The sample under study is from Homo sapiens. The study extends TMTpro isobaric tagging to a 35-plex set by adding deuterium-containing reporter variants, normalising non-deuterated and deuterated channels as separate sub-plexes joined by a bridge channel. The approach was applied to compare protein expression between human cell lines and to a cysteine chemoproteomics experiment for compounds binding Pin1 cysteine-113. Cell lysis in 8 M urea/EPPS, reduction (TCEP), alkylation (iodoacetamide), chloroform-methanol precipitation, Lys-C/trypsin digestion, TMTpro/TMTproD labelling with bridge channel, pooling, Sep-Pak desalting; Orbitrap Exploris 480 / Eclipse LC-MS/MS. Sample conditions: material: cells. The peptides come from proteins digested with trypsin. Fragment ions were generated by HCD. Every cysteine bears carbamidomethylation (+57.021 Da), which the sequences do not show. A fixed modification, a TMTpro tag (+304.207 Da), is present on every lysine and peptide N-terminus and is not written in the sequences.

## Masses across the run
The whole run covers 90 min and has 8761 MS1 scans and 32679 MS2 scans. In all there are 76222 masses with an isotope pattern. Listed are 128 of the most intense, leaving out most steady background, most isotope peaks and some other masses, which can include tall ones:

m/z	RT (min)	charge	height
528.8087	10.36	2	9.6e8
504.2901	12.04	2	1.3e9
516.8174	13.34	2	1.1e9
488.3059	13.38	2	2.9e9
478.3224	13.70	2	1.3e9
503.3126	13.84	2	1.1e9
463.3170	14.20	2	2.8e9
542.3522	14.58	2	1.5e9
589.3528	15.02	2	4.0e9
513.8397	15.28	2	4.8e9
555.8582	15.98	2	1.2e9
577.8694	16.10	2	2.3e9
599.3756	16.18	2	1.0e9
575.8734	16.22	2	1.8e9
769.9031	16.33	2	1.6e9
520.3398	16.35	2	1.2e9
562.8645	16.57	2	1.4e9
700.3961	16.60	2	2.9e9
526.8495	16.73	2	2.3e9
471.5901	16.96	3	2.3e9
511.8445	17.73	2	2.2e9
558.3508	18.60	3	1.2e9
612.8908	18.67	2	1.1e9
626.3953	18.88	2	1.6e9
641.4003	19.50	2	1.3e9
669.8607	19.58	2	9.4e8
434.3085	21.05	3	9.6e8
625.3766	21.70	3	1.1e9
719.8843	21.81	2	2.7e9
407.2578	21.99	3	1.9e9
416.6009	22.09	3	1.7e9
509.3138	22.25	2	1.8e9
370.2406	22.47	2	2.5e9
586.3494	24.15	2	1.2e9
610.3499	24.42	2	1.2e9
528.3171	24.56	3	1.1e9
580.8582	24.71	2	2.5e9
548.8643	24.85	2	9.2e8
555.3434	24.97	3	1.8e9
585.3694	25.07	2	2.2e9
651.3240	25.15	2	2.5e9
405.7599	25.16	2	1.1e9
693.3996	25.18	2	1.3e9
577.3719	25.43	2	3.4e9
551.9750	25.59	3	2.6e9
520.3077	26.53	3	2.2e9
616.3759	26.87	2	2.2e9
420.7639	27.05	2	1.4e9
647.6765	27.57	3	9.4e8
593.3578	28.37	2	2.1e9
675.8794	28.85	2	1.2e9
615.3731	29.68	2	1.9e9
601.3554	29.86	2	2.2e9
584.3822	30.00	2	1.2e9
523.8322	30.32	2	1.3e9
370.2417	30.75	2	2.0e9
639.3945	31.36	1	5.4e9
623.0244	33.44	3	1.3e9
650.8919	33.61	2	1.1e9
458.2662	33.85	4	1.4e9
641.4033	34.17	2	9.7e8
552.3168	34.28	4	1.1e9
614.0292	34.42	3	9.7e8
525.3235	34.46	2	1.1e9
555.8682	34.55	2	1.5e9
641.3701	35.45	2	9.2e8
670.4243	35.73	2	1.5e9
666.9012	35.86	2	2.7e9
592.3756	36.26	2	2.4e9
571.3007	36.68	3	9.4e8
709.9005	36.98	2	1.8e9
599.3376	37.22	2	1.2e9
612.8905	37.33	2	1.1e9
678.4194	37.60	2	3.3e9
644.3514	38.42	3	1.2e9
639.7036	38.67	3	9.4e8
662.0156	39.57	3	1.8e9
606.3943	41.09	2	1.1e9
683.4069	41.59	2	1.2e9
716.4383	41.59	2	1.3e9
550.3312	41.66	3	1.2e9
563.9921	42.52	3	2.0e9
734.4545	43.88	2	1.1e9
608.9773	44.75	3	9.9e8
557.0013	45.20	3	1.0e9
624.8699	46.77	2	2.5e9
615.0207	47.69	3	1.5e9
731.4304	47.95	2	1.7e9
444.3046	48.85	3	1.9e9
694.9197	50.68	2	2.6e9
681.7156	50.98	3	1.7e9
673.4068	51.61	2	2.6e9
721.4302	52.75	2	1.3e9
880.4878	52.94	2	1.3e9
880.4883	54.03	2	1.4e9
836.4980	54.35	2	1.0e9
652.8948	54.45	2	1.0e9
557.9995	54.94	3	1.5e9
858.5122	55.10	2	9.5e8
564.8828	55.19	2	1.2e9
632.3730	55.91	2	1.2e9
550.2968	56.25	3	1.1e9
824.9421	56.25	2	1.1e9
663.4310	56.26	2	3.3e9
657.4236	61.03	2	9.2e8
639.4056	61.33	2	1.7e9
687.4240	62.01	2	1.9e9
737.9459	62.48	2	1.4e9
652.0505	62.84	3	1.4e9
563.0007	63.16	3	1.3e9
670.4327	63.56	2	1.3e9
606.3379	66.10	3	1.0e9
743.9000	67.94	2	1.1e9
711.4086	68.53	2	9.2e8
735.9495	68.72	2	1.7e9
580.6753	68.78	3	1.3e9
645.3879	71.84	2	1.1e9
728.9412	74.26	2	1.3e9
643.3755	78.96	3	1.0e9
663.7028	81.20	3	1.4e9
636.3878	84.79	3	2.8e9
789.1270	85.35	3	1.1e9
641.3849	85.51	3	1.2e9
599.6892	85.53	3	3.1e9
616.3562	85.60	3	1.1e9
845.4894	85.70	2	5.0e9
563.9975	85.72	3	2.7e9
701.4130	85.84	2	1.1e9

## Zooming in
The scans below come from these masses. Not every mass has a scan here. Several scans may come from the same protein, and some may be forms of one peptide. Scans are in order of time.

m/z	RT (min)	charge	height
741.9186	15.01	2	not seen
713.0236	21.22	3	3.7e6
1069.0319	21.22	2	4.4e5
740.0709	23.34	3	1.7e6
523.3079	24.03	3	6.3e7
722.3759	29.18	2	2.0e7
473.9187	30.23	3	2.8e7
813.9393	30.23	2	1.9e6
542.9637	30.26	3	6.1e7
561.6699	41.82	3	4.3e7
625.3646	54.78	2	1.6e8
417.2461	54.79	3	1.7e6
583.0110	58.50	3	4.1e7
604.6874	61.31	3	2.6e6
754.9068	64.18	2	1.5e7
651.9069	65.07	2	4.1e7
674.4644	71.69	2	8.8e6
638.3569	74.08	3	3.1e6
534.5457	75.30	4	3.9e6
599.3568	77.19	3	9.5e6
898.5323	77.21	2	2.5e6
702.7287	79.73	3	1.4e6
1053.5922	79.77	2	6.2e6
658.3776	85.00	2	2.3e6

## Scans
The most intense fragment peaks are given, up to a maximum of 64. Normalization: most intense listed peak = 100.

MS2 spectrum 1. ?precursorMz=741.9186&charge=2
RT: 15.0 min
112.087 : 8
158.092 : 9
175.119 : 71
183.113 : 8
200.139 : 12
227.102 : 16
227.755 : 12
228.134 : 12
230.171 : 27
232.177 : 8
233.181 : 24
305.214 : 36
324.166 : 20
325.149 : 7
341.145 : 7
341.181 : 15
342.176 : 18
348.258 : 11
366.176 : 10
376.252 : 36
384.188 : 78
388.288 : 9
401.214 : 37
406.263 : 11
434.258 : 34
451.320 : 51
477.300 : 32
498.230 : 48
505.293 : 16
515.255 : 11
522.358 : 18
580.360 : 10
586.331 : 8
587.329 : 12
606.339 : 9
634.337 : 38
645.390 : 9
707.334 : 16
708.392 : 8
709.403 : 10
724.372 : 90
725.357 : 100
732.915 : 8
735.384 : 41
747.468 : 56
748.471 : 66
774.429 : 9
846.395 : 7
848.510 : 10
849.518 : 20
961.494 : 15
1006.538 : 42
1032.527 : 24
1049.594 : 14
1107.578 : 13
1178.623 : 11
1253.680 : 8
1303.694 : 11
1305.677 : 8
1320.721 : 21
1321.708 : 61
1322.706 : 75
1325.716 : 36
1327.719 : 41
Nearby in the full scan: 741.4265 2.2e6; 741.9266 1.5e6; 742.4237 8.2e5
Marked peaks: 451.32 (y1); 580.36 (y2); 709.40 (y3); 1006.54 (y6); 1107.58 (y7); 376.25 (b1); 477.30 (b2); 645.39 (b4); 774.43 (b5); 1032.53 (b7); 348.26 (a1); 732.92 (parent-H2O^2); 305.21 (tag ion)
Candidate: ATPAEEEK
Certainty: 99%

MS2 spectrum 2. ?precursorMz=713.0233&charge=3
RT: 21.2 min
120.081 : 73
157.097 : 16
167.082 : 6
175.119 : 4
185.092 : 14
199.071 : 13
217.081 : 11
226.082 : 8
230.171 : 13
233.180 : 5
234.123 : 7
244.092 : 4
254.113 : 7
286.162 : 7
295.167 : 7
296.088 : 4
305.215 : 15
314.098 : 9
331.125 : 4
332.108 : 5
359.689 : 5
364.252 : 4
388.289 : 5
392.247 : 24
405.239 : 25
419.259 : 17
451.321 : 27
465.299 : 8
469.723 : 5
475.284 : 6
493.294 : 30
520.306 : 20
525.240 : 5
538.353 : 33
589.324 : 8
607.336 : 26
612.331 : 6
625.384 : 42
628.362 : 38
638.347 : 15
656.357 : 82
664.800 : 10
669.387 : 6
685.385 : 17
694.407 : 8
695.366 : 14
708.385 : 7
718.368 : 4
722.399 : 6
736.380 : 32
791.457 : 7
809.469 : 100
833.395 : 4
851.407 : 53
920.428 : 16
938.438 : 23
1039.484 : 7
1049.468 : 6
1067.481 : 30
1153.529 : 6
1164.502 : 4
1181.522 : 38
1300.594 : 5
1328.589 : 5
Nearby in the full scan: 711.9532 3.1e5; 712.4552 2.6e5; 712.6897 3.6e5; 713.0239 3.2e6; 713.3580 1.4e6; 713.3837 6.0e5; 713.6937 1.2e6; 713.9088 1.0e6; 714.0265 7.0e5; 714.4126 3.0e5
Marked peaks: 451.32 (y1); 538.35 (y2); 625.38 (y3); 809.47 (y5); 405.24 (y5^2); 419.26 (b1); 520.31 (b2); 607.34 (b3); 736.38 (b4); 851.41 (b5); 938.44 (b6); 1067.48 (b7); 1181.52 (b8); 1328.59 (b9); 694.41 (y4-H2O); 791.46 (y5-H2O); 589.32 (b3-H2O); 718.37 (b4-H2O); 833.40 (b5-H2O); 920.43 (b6-H2O); 1049.47 (b7-H2O); 1164.50 (b8-NH3); 708.39 (a4); 1039.48 (a7); 1153.53 (a8); 1300.59 (a9); 157.10 (internal-PS-CO); 167.08 (internal-PS-H2O); 185.09 (internal-PS); 199.07 (internal-SE-H2O); 217.08 (internal-SE); 226.08 (internal-EN-H2O); 244.09 (internal-EN); 314.10 (internal-SED-H2O); 331.13 (internal-SEN); 332.11 (internal-SED); 120.08 (imm F); 305.22 (tag ion)
Candidate: NTSEDSENFPSSSK
Certainty: 99%

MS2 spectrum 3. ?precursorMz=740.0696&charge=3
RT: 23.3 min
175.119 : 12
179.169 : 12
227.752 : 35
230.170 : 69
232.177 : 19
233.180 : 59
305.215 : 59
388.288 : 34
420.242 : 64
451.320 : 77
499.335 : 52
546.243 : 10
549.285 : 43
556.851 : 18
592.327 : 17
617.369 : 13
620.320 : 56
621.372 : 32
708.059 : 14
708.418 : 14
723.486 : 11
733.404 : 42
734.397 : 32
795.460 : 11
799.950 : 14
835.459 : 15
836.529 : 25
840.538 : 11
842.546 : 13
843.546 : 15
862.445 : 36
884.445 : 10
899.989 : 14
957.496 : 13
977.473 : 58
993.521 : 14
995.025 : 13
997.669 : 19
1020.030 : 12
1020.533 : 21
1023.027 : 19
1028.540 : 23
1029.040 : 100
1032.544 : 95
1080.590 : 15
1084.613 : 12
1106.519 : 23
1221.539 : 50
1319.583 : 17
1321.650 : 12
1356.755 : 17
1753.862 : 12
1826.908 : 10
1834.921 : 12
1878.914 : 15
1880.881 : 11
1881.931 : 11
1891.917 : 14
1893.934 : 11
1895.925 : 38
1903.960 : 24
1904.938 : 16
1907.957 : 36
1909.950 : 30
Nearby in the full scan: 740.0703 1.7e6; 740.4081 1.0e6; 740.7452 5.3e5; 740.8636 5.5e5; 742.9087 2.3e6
Marked peaks: 451.32 (y1); 997.67 (y3); 499.34 (y3^2); 556.85 (y4^2); 621.37 (y5^2); 1356.76 (y6); 799.95 (y8^2); 835.46 (y9^2); 899.99 (y10^2); 420.24 (b1); 549.29 (b2); 620.32 (b3); 733.40 (b4); 862.45 (b5); 977.47 (b6); 1106.52 (b7); 1221.54 (b8); 884.45 (b10^2); 592.33 (a3); 734.40 (parent-NH3^3); 305.22 (tag ion)
Candidate: DEALEDEDNKK
Certainty: 99%

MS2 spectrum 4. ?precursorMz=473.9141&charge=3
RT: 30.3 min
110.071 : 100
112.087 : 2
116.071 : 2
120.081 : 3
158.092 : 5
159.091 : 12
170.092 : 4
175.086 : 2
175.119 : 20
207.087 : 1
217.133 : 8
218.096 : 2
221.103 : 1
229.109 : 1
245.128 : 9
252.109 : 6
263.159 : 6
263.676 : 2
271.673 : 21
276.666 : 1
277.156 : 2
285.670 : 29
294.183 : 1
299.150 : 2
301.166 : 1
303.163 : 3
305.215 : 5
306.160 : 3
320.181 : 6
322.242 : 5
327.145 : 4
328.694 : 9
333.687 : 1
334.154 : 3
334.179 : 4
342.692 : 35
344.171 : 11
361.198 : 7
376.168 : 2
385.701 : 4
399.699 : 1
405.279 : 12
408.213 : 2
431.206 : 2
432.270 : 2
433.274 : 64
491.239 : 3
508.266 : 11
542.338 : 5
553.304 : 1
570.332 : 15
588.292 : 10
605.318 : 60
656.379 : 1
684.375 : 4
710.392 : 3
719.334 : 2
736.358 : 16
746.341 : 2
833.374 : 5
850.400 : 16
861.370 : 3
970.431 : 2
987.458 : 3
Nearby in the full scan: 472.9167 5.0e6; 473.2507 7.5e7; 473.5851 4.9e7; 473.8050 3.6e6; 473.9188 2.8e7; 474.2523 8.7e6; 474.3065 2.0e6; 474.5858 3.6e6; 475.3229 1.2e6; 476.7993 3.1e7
Marked peaks: 175.12 (y1); 361.20 (y2); 508.27 (y3); 605.32 (y4); 303.16 (y4^2); 736.36 (y5); 850.40 (y6); 987.46 (y7); 433.27 (b1); 570.33 (b2); 285.67 (b2^2); 684.38 (b3); 342.69 (b3^2); 408.21 (b4^2); 158.09 (y1-NH3); 344.17 (y2-NH3); 491.24 (y3-NH3); 588.29 (y4-NH3); 719.33 (y5-NH3); 833.37 (y6-NH3); 970.43 (y7-NH3); 553.30 (b2-NH3); 276.67 (b2-H2O^2); 277.16 (b2-NH3^2); 333.69 (b3-H2O^2); 334.18 (b3-NH3^2); 399.70 (b4-NH3^2); 405.28 (a1); 542.34 (a2); 656.38 (a3); 217.13 (internal-PF-CO); 245.13 (internal-PF); 252.11 (internal-HN); 306.16 (internal-FW-CO); 334.15 (internal-FW); 376.17 (internal-MPF); 431.21 (internal-PFW); 110.07 (imm H); 112.09 (imm R-NH3); 120.08 (imm F); 159.09 (imm W); 305.22 (tag ion)
Candidate: QHNMPFWR
Certainty: 99%

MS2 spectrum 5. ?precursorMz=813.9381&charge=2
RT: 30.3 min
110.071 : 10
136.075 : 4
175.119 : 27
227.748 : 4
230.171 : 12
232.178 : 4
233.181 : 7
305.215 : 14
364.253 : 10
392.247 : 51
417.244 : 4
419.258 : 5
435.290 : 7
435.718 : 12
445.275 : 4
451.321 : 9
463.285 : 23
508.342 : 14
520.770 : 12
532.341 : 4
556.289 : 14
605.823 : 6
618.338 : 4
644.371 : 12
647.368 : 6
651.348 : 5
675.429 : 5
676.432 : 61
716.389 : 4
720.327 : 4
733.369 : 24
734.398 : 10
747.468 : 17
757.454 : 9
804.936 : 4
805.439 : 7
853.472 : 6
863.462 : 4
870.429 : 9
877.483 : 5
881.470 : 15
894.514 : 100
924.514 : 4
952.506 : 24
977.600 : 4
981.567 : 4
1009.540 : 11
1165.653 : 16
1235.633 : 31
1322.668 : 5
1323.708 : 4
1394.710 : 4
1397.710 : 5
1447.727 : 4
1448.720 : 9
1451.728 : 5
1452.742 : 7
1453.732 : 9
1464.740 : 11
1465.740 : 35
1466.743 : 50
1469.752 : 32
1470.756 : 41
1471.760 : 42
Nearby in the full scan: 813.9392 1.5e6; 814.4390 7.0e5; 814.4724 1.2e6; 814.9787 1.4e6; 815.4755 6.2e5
Marked peaks: 175.12 (y1); 417.24 (y3); 644.37 (y6); 757.45 (y7); 894.51 (y8); 1009.54 (y9); 1235.63 (y11); 392.25 (b1); 618.34 (b3); 733.37 (b4); 870.43 (b5); 520.77 (b7^2); 556.29 (b8^2); 605.82 (b9^2); 1323.71 (b10); 877.48 (y8-NH3); 364.25 (a1); 804.94 (parent-H2O^2); 110.07 (imm H); 305.22 (tag ion); 805.44 (parent-H2O^2 M+1)
Candidate: SPEDHIGAVLER
Certainty: 90%
Likely co-fragmented peptide: SAPSSFAPAGK, charge 2, m/z 814.47; its peaks: 451.32 (y1); 463.29 (b2); 508.34 (y2); 647.37 (b4); 676.43 (y4); 734.40 (b5); 747.47 (y5); 881.47 (b6); 952.51 (b7); 981.57 (y7); 1165.65 (y9)

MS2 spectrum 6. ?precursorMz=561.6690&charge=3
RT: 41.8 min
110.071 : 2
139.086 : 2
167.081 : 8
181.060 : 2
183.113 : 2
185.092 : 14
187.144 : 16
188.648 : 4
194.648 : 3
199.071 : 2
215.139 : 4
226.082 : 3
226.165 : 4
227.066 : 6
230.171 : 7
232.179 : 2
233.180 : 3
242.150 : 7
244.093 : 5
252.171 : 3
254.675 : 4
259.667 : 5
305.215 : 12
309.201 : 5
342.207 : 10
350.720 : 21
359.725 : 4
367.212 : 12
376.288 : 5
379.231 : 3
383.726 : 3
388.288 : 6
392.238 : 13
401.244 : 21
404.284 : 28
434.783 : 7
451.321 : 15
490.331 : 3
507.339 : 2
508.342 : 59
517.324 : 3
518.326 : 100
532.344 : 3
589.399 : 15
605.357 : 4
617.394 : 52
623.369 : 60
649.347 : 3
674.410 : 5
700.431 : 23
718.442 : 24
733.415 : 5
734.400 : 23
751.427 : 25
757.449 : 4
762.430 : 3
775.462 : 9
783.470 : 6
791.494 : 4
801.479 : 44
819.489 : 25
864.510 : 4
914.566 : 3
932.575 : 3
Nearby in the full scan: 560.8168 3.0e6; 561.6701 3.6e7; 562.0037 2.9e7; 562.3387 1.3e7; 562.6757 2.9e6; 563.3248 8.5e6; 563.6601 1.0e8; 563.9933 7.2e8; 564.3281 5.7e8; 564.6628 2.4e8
Marked peaks: 451.32 (y1); 226.17 (y1^2); 508.34 (y2); 254.68 (y2^2); 623.37 (y3); 751.43 (y4); 864.51 (y5); 404.28 (b1); 518.33 (b2); 617.39 (b3); 718.44 (b4); 819.49 (b5); 932.58 (b6); 605.36 (y3-H2O); 733.42 (y4-H2O); 734.40 (y4-NH3); 367.21 (y4-H2O^2); 700.43 (b4-H2O); 801.48 (b5-H2O); 914.57 (b6-H2O); 376.29 (a1); 490.33 (a2); 589.40 (a3); 791.49 (a5); 187.14 (internal-TL-CO); 215.14 (internal-TL); 242.15 (internal-LQ); 244.09 (internal-QD); 305.22 (tag ion)
Candidate: VNVTTLQDGK
Certainty: 99%

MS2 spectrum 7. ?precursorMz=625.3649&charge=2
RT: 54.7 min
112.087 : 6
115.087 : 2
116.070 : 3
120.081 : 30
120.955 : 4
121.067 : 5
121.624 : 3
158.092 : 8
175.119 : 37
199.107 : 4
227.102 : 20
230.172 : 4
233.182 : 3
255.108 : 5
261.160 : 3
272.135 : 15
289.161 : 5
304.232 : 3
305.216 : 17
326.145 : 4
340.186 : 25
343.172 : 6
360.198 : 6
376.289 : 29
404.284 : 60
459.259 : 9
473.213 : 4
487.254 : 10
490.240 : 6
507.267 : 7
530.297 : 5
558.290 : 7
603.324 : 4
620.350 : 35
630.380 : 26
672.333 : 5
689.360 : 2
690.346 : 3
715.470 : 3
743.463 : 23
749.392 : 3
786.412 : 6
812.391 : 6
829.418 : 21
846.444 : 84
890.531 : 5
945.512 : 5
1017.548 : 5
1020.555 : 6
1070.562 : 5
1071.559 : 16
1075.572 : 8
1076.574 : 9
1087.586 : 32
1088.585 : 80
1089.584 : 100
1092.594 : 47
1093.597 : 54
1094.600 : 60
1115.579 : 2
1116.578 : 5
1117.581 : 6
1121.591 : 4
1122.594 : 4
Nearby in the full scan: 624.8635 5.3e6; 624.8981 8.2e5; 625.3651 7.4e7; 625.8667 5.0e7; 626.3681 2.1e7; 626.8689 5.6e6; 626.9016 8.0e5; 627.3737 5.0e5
Marked peaks: 175.12 (y1); 289.16 (y2); 360.20 (y3); 507.27 (y4); 620.35 (y5); 749.39 (y6); 846.44 (y7); 404.28 (b1); 630.38 (b3); 743.46 (b4); 890.53 (b5); 158.09 (y1-NH3); 272.14 (y2-NH3); 343.17 (y3-NH3); 490.24 (y4-NH3); 603.32 (y5-NH3); 829.42 (y7-NH3); 376.29 (a1); 715.47 (a4); 340.19 (internal-PEL); 487.25 (internal-PELF); 558.29 (internal-PELFA); 672.33 (internal-PELFAN); 112.09 (imm R-NH3); 120.08 (imm F); 305.22 (tag ion)
Candidate: VPELFANR
Certainty: 99%

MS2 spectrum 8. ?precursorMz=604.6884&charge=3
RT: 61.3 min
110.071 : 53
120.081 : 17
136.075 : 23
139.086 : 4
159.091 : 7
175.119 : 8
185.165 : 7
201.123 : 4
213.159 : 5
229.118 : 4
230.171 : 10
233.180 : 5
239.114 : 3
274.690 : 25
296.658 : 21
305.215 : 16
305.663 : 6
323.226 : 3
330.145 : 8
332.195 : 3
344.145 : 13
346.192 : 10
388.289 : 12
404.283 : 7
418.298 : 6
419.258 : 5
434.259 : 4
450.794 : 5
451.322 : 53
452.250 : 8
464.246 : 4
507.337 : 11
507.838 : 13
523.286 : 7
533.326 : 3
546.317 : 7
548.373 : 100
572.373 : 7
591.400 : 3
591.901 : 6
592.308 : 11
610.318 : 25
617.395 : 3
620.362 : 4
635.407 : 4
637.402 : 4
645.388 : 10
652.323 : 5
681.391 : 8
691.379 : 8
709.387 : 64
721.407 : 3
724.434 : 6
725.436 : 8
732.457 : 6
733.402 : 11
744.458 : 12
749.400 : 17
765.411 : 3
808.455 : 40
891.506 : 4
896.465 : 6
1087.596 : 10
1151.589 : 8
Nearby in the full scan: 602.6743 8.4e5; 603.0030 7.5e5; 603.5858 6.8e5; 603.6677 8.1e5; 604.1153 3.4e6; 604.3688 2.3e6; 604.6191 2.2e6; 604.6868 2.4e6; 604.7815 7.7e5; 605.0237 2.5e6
Marked peaks: 451.32 (y1); 548.37 (y2); 274.69 (y2^2); 891.51 (y5); 645.39 (y9^2); 452.25 (b1); 523.29 (b2); 610.32 (b3); 709.39 (b4); 808.46 (b5); 1151.59 (b8); 546.32 (b3-CH4SO); 592.31 (b3-H2O); 691.38 (b4-H2O); 744.46 (b5-CH4SO); 1087.60 (b8-CH4SO); 681.39 (a4); 185.17 (internal-VI-CO); 201.12 (internal-ID-CO); 213.16 (internal-VI); 229.12 (internal-ID); 344.15 (internal-IDD); 305.22 (tag ion)
Candidate: M[Oxidation]ASVVIDDLPK
Certainty: 99%

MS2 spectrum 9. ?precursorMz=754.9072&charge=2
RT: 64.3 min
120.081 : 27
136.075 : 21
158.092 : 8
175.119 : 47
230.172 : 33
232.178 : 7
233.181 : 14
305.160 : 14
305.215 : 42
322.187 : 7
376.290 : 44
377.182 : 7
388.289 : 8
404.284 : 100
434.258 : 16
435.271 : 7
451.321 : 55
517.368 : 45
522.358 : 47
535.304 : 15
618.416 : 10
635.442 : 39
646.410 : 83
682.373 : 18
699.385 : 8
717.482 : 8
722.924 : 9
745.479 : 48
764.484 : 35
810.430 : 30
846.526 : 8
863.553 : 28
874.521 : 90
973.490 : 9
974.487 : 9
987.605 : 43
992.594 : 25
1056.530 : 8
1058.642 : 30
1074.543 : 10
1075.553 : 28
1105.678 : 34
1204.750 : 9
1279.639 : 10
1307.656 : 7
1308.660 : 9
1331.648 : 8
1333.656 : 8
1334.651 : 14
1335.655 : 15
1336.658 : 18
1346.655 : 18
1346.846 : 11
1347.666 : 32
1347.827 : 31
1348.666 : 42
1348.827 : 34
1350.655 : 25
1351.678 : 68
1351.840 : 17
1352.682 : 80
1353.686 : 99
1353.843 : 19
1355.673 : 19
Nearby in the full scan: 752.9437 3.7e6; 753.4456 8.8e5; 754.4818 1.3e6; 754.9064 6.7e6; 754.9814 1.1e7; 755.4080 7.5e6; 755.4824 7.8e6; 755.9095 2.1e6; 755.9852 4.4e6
Marked peaks: 175.12 (y1); 322.19 (y2); 435.27 (y3); 699.39 (y5); 1075.55 (y8); 434.26 (b1); 535.30 (b2); 682.37 (b3); 810.43 (b4); 973.49 (b5); 1074.54 (b6); 158.09 (y1-NH3); 305.16 (y2-NH3); 1056.53 (b6-H2O); 120.08 (imm F); 136.08 (imm Y); 305.22 (tag ion); 974.49 (b5 M+1)
Candidate: ETFQYTLFR
Certainty: 99%

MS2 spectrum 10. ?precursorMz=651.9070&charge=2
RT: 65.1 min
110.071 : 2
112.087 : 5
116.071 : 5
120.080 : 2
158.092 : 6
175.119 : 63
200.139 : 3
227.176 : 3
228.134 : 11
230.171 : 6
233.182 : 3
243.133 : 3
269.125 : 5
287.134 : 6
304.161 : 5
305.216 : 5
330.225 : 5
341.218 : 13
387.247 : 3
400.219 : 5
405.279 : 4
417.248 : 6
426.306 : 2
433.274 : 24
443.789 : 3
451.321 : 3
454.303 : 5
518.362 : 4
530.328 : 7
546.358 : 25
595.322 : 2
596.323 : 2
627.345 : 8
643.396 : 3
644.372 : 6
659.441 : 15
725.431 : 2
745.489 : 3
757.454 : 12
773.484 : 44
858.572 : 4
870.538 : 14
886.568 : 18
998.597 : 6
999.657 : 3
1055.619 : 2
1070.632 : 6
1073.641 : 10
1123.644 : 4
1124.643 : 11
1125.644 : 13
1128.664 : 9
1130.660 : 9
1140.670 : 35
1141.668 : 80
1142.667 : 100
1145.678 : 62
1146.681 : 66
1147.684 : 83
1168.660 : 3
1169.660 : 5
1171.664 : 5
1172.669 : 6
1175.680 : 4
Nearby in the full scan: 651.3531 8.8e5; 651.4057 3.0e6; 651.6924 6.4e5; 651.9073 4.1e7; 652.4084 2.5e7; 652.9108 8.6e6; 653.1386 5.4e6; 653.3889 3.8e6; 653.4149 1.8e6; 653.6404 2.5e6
Marked peaks: 175.12 (y1); 304.16 (y2); 417.25 (y3); 530.33 (y4); 644.37 (y5); 757.45 (y6); 870.54 (y7); 433.27 (b1); 546.36 (b2); 659.44 (b3); 773.48 (b4); 886.57 (b5); 999.66 (b6); 158.09 (y1-NH3); 287.13 (y2-NH3); 400.22 (y3-NH3); 627.35 (y5-NH3); 405.28 (a1); 518.36 (a2); 745.49 (a4); 858.57 (a5); 643.40 (parent-NH3^2); 341.22 (internal-ILN); 454.30 (internal-ILNI); 112.09 (imm R-NH3); 305.22 (tag ion)
Candidate: QILNIIER
Certainty: 99%

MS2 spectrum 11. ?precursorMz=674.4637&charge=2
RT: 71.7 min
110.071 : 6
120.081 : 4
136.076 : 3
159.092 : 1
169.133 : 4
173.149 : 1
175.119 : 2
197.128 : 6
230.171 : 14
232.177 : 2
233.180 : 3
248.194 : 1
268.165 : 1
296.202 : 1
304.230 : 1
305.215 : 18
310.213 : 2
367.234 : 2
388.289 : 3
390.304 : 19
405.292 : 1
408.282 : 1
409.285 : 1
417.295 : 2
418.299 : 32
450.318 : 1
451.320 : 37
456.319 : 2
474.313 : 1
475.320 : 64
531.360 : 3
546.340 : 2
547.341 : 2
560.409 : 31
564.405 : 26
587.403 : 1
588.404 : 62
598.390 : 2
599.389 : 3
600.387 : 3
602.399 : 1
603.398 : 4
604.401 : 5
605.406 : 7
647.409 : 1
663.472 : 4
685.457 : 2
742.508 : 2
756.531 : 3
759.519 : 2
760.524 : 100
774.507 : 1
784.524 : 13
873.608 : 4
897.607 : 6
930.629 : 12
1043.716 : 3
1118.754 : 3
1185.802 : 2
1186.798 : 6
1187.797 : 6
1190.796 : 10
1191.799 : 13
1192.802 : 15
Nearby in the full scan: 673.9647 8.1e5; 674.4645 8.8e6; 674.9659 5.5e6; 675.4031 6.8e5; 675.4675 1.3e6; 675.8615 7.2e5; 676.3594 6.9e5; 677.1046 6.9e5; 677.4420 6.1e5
Marked peaks: 451.32 (y1); 564.41 (y2); 663.47 (y3); 760.52 (y4); 873.61 (y5); 930.63 (y6); 418.30 (b1); 475.32 (b2); 588.40 (b3); 685.46 (b4); 784.52 (b5); 897.61 (b6); 390.30 (a1); 560.41 (a3); 756.53 (a5); 169.13 (internal-PV-CO); 197.13 (internal-PV); 268.17 (internal-GIP); 310.21 (internal-IPV); 367.23 (internal-GIPV); 305.22 (tag ion)
Candidate: IGIPVIK
Certainty: 99%

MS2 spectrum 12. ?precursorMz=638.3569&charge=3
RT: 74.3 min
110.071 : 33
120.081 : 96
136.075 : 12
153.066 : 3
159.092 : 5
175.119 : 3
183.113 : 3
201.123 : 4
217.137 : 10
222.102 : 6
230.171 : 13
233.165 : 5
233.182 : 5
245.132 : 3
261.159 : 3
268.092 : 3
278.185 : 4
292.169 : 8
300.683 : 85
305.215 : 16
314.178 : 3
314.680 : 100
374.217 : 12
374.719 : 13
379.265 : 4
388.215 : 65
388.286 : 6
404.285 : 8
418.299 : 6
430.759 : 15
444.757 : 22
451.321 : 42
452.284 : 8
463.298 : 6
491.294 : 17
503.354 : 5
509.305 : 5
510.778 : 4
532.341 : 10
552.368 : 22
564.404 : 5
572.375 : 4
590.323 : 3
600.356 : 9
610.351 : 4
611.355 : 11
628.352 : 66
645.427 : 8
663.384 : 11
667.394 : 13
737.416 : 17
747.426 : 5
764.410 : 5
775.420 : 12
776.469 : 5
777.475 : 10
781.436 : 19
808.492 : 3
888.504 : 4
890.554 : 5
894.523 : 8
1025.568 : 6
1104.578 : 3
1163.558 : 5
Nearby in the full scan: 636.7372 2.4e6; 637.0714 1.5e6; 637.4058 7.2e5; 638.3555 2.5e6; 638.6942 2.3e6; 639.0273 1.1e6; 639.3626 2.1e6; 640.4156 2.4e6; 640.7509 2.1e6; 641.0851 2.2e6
Marked peaks: 451.32 (y1); 552.37 (y2); 667.39 (y3); 781.44 (y4); 894.52 (y5); 1025.57 (y6); 491.29 (b1); 628.35 (b2); 314.68 (b2^2); 775.42 (b3); 388.22 (b3^2); 888.50 (b4); 444.76 (b4^2); 764.41 (y4-NH3); 463.30 (a1); 600.36 (a2); 747.43 (a3); 217.14 (internal-IM-CO); 233.17 (internal-FI-CO); 245.13 (internal-IM); 261.16 (internal-FI); 110.07 (imm H); 120.08 (imm F); 159.09 (imm W); 305.22 (tag ion)
Candidate: WHFIMLNDTK
Certainty: 99%

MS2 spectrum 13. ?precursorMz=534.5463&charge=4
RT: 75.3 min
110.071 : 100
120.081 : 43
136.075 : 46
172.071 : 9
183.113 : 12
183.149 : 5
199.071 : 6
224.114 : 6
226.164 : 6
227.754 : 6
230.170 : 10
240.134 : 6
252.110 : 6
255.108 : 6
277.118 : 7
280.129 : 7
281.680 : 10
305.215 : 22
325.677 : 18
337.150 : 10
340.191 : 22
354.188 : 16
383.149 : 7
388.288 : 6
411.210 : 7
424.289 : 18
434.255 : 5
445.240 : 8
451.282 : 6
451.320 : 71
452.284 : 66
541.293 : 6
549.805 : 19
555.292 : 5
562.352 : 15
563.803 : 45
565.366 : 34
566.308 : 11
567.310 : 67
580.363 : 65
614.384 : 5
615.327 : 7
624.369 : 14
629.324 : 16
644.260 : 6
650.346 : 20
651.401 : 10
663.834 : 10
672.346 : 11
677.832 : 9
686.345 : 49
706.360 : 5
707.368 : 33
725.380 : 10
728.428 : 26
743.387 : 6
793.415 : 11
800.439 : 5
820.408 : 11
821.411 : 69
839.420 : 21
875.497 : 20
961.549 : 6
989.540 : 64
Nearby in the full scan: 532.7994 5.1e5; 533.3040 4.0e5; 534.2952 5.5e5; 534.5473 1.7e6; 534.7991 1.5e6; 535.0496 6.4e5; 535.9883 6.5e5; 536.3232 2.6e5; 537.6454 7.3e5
Marked peaks: 451.32 (y1); 226.16 (y1^2); 580.36 (y2); 651.40 (y3); 452.28 (b1); 565.37 (b2); 728.43 (b3); 875.50 (b4); 989.54 (b5); 563.80 (b6^2); 629.32 (b7^2); 686.35 (b8^2); 562.35 (y2-H2O); 281.68 (y2-H2O^2); 555.29 (b6-NH3^2); 677.83 (b8-NH3^2); 424.29 (a1); 961.55 (a5); 224.11 (internal-NH-CO); 252.11 (internal-NH); 383.15 (internal-NHM); 110.07 (imm H); 120.08 (imm F); 136.08 (imm Y); 305.22 (tag ion)
Candidate: FIYFNHMNLAEK
Certainty: 99%

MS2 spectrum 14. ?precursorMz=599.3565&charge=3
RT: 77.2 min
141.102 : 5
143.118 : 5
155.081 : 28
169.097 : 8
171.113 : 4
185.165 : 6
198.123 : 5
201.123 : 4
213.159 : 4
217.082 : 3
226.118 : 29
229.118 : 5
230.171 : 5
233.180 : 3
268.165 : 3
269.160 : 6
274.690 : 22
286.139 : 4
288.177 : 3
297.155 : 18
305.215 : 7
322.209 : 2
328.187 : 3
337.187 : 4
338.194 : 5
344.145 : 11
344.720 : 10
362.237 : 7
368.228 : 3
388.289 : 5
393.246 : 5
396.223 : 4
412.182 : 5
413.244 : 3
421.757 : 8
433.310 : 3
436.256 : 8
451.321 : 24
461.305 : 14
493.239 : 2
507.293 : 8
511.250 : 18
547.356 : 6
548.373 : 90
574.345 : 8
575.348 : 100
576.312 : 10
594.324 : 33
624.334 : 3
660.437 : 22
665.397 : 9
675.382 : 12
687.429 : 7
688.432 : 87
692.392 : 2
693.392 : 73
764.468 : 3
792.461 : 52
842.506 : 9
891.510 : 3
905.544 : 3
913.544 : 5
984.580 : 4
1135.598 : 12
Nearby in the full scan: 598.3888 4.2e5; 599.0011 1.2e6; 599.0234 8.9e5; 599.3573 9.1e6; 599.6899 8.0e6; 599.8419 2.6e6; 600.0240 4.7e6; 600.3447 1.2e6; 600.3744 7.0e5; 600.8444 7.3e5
Against scan 8, this peptide measures about 16.00 Da lighter. Shared peaks include that scan's y1, y2, y2^2 and y5. Shifted by that mass: scan 8's b1 to 436.26, b2 to 507.29, b3 to 594.32, b4 to 693.39, b5 to 792.46.
Marked peaks: 451.32 (y1); 548.37 (y2); 274.69 (y2^2); 891.51 (y5); 436.26 (b1); 507.29 (b2); 594.32 (b3); 693.39 (b4); 792.46 (b5); 905.54 (b6); 1135.60 (b8); 433.31 (y1-H2O); 576.31 (b3-H2O); 675.38 (b4-H2O); 665.40 (a4); 764.47 (a5); 328.19 (internal-VID); 344.15 (internal-IDD); 305.22 (tag ion)
Candidate: MASVVIDDLPK
Certainty: 99%

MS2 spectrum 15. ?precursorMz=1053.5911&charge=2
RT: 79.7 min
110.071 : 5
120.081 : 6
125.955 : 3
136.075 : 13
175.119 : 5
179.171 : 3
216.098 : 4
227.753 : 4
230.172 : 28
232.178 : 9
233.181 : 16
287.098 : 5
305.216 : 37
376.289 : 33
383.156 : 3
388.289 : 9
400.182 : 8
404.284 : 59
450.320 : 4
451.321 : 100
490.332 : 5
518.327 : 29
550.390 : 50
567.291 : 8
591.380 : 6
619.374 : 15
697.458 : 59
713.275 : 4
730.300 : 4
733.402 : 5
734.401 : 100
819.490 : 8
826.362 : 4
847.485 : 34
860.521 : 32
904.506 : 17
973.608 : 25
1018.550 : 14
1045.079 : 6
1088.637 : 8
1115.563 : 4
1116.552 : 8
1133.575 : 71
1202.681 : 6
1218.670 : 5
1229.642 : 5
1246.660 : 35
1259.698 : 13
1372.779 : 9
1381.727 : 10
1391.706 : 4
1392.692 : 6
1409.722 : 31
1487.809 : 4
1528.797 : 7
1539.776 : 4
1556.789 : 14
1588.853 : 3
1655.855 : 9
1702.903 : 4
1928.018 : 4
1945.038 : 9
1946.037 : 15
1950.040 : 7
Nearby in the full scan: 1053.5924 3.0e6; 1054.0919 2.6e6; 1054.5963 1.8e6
Marked peaks: 451.32 (y1); 550.39 (y2); 697.46 (y3); 860.52 (y4); 973.61 (y5); 1088.64 (y6); 1202.68 (y7); 1259.70 (y8); 1372.78 (y9); 1487.81 (y10); 1588.85 (y11); 1702.90 (y12); 404.28 (b1); 518.33 (b2); 619.37 (b3); 734.40 (b4); 847.49 (b5); 904.51 (b6); 1018.55 (b7); 1133.58 (b8); 1246.66 (b9); 1409.72 (b10); 1556.79 (b11); 1655.86 (b12); 1115.56 (b8-H2O); 1116.55 (b8-NH3); 1229.64 (b9-NH3); 1391.71 (b10-H2O); 1392.69 (b10-NH3); 1539.78 (b11-NH3); 376.29 (a1); 490.33 (a2); 591.38 (a3); 819.49 (a5); 1218.67 (a9); 1381.73 (a10); 1528.80 (a11); 1045.08 (parent-NH3^2); 216.10 (internal-NT); 287.10 (internal-GND); 400.18 (internal-DLGN); 120.08 (imm F); 136.08 (imm Y); 305.22 (tag ion)
Candidate: VNTDLGNDLYFVK
Certainty: 99%

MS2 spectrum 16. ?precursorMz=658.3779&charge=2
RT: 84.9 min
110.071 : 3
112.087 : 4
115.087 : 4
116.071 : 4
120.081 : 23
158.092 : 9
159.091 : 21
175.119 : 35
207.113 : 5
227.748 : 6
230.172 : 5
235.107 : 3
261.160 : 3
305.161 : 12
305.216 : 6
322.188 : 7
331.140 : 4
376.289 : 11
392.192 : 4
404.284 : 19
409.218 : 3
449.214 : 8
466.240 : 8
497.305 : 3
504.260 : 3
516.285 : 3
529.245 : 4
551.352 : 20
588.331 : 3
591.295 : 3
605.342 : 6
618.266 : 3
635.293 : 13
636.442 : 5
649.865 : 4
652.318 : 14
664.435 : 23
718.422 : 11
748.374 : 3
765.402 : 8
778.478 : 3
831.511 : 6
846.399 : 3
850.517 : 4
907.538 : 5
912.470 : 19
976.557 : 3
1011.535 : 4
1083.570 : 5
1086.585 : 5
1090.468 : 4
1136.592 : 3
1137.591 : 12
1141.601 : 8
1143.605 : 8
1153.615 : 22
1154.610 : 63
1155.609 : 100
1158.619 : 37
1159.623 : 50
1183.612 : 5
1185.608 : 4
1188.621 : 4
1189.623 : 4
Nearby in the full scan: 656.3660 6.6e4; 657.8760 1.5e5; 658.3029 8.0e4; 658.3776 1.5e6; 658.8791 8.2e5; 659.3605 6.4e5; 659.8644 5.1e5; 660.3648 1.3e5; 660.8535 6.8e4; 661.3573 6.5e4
Marked peaks: 175.12 (y1); 322.19 (y2); 409.22 (y3); 466.24 (y4); 652.32 (y5); 765.40 (y6); 912.47 (y7); 404.28 (b1); 551.35 (b2); 664.44 (b3); 850.52 (b4); 907.54 (b5); 158.09 (y1-NH3); 305.16 (y2-NH3); 392.19 (y3-NH3); 449.21 (y4-NH3); 635.29 (y5-NH3); 748.37 (y6-NH3); 976.56 (b6-H2O); 376.29 (a1); 636.44 (a3); 649.87 (parent-NH3^2); 331.14 (internal-WGS); 504.26 (internal-FLWG); 112.09 (imm R-NH3); 120.08 (imm F); 159.09 (imm W); 305.22 (tag ion)
Candidate: VFLWGSFR
Certainty: 99%

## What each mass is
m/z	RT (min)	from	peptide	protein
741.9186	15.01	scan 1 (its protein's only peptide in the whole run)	ATPAEEEK	PWP2 (rests on one peptide)
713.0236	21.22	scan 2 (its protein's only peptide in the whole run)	NTSEDSENFPSSSK	SCYL3 (or a close relative) (rests on one peptide)
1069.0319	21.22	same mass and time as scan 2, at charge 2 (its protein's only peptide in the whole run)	NTSEDSENFPSSSK	SCYL3 (or a close relative) (rests on one peptide)
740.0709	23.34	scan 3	DEALEDEDNKK	EIF2S2
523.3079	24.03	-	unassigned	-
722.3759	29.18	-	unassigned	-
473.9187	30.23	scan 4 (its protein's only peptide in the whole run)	QHNMPFWR	EYA3 (or a close relative) (rests on one peptide)
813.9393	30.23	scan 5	SPEDHIGAVLER	GNL2
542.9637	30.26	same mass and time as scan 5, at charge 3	SPEDHIGAVLER	GNL2
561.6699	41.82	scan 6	VNVTTLQDGK	ERCC6L
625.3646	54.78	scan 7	VPELFANR	RCC1
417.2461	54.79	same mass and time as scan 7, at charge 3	VPELFANR	RCC1
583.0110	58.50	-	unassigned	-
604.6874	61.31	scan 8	M[Oxidation]ASVVIDDLPK	ERCC6L
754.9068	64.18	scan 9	ETFQYTLFR	PRMT9
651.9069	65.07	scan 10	QILNIIER	ERCC6L
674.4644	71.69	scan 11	IGIPVIK	PRMT9
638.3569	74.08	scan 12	WHFIMLNDTK	PRMT9
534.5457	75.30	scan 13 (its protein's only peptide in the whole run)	FIYFNHMNLAEK	CCZ1 (rests on one peptide)
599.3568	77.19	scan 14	MASVVIDDLPK	ERCC6L
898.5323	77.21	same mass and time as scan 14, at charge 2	MASVVIDDLPK	ERCC6L
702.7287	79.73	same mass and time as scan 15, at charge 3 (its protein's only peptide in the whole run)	VNTDLGNDLYFVK	LEO1 (rests on one peptide)
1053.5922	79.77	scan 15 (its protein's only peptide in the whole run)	VNTDLGNDLYFVK	LEO1 (rests on one peptide)
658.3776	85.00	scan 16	VFLWGSFR	RCC1

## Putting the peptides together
- Scans 6, 8, 10 and 14: 3 peptides of DNA excision repair protein ERCC-6-like (ERCC6L, Q2NKX8). These scans cover residues 487-494, 772-782 and 794-803 of its 1250 residues.
- Scans 7 and 16: 2 peptides of Regulator of chromosome condensation (RCC1, P18754). These scans cover residues 140-147 and 207-214 of its 421 residues.
- Scans 9, 11 and 12: 3 peptides of Protein arginine N-methyltransferase 9 (PRMT9, Q6P2P2). These scans cover residues 64-72, 152-161 and 395-401 of its 845 residues.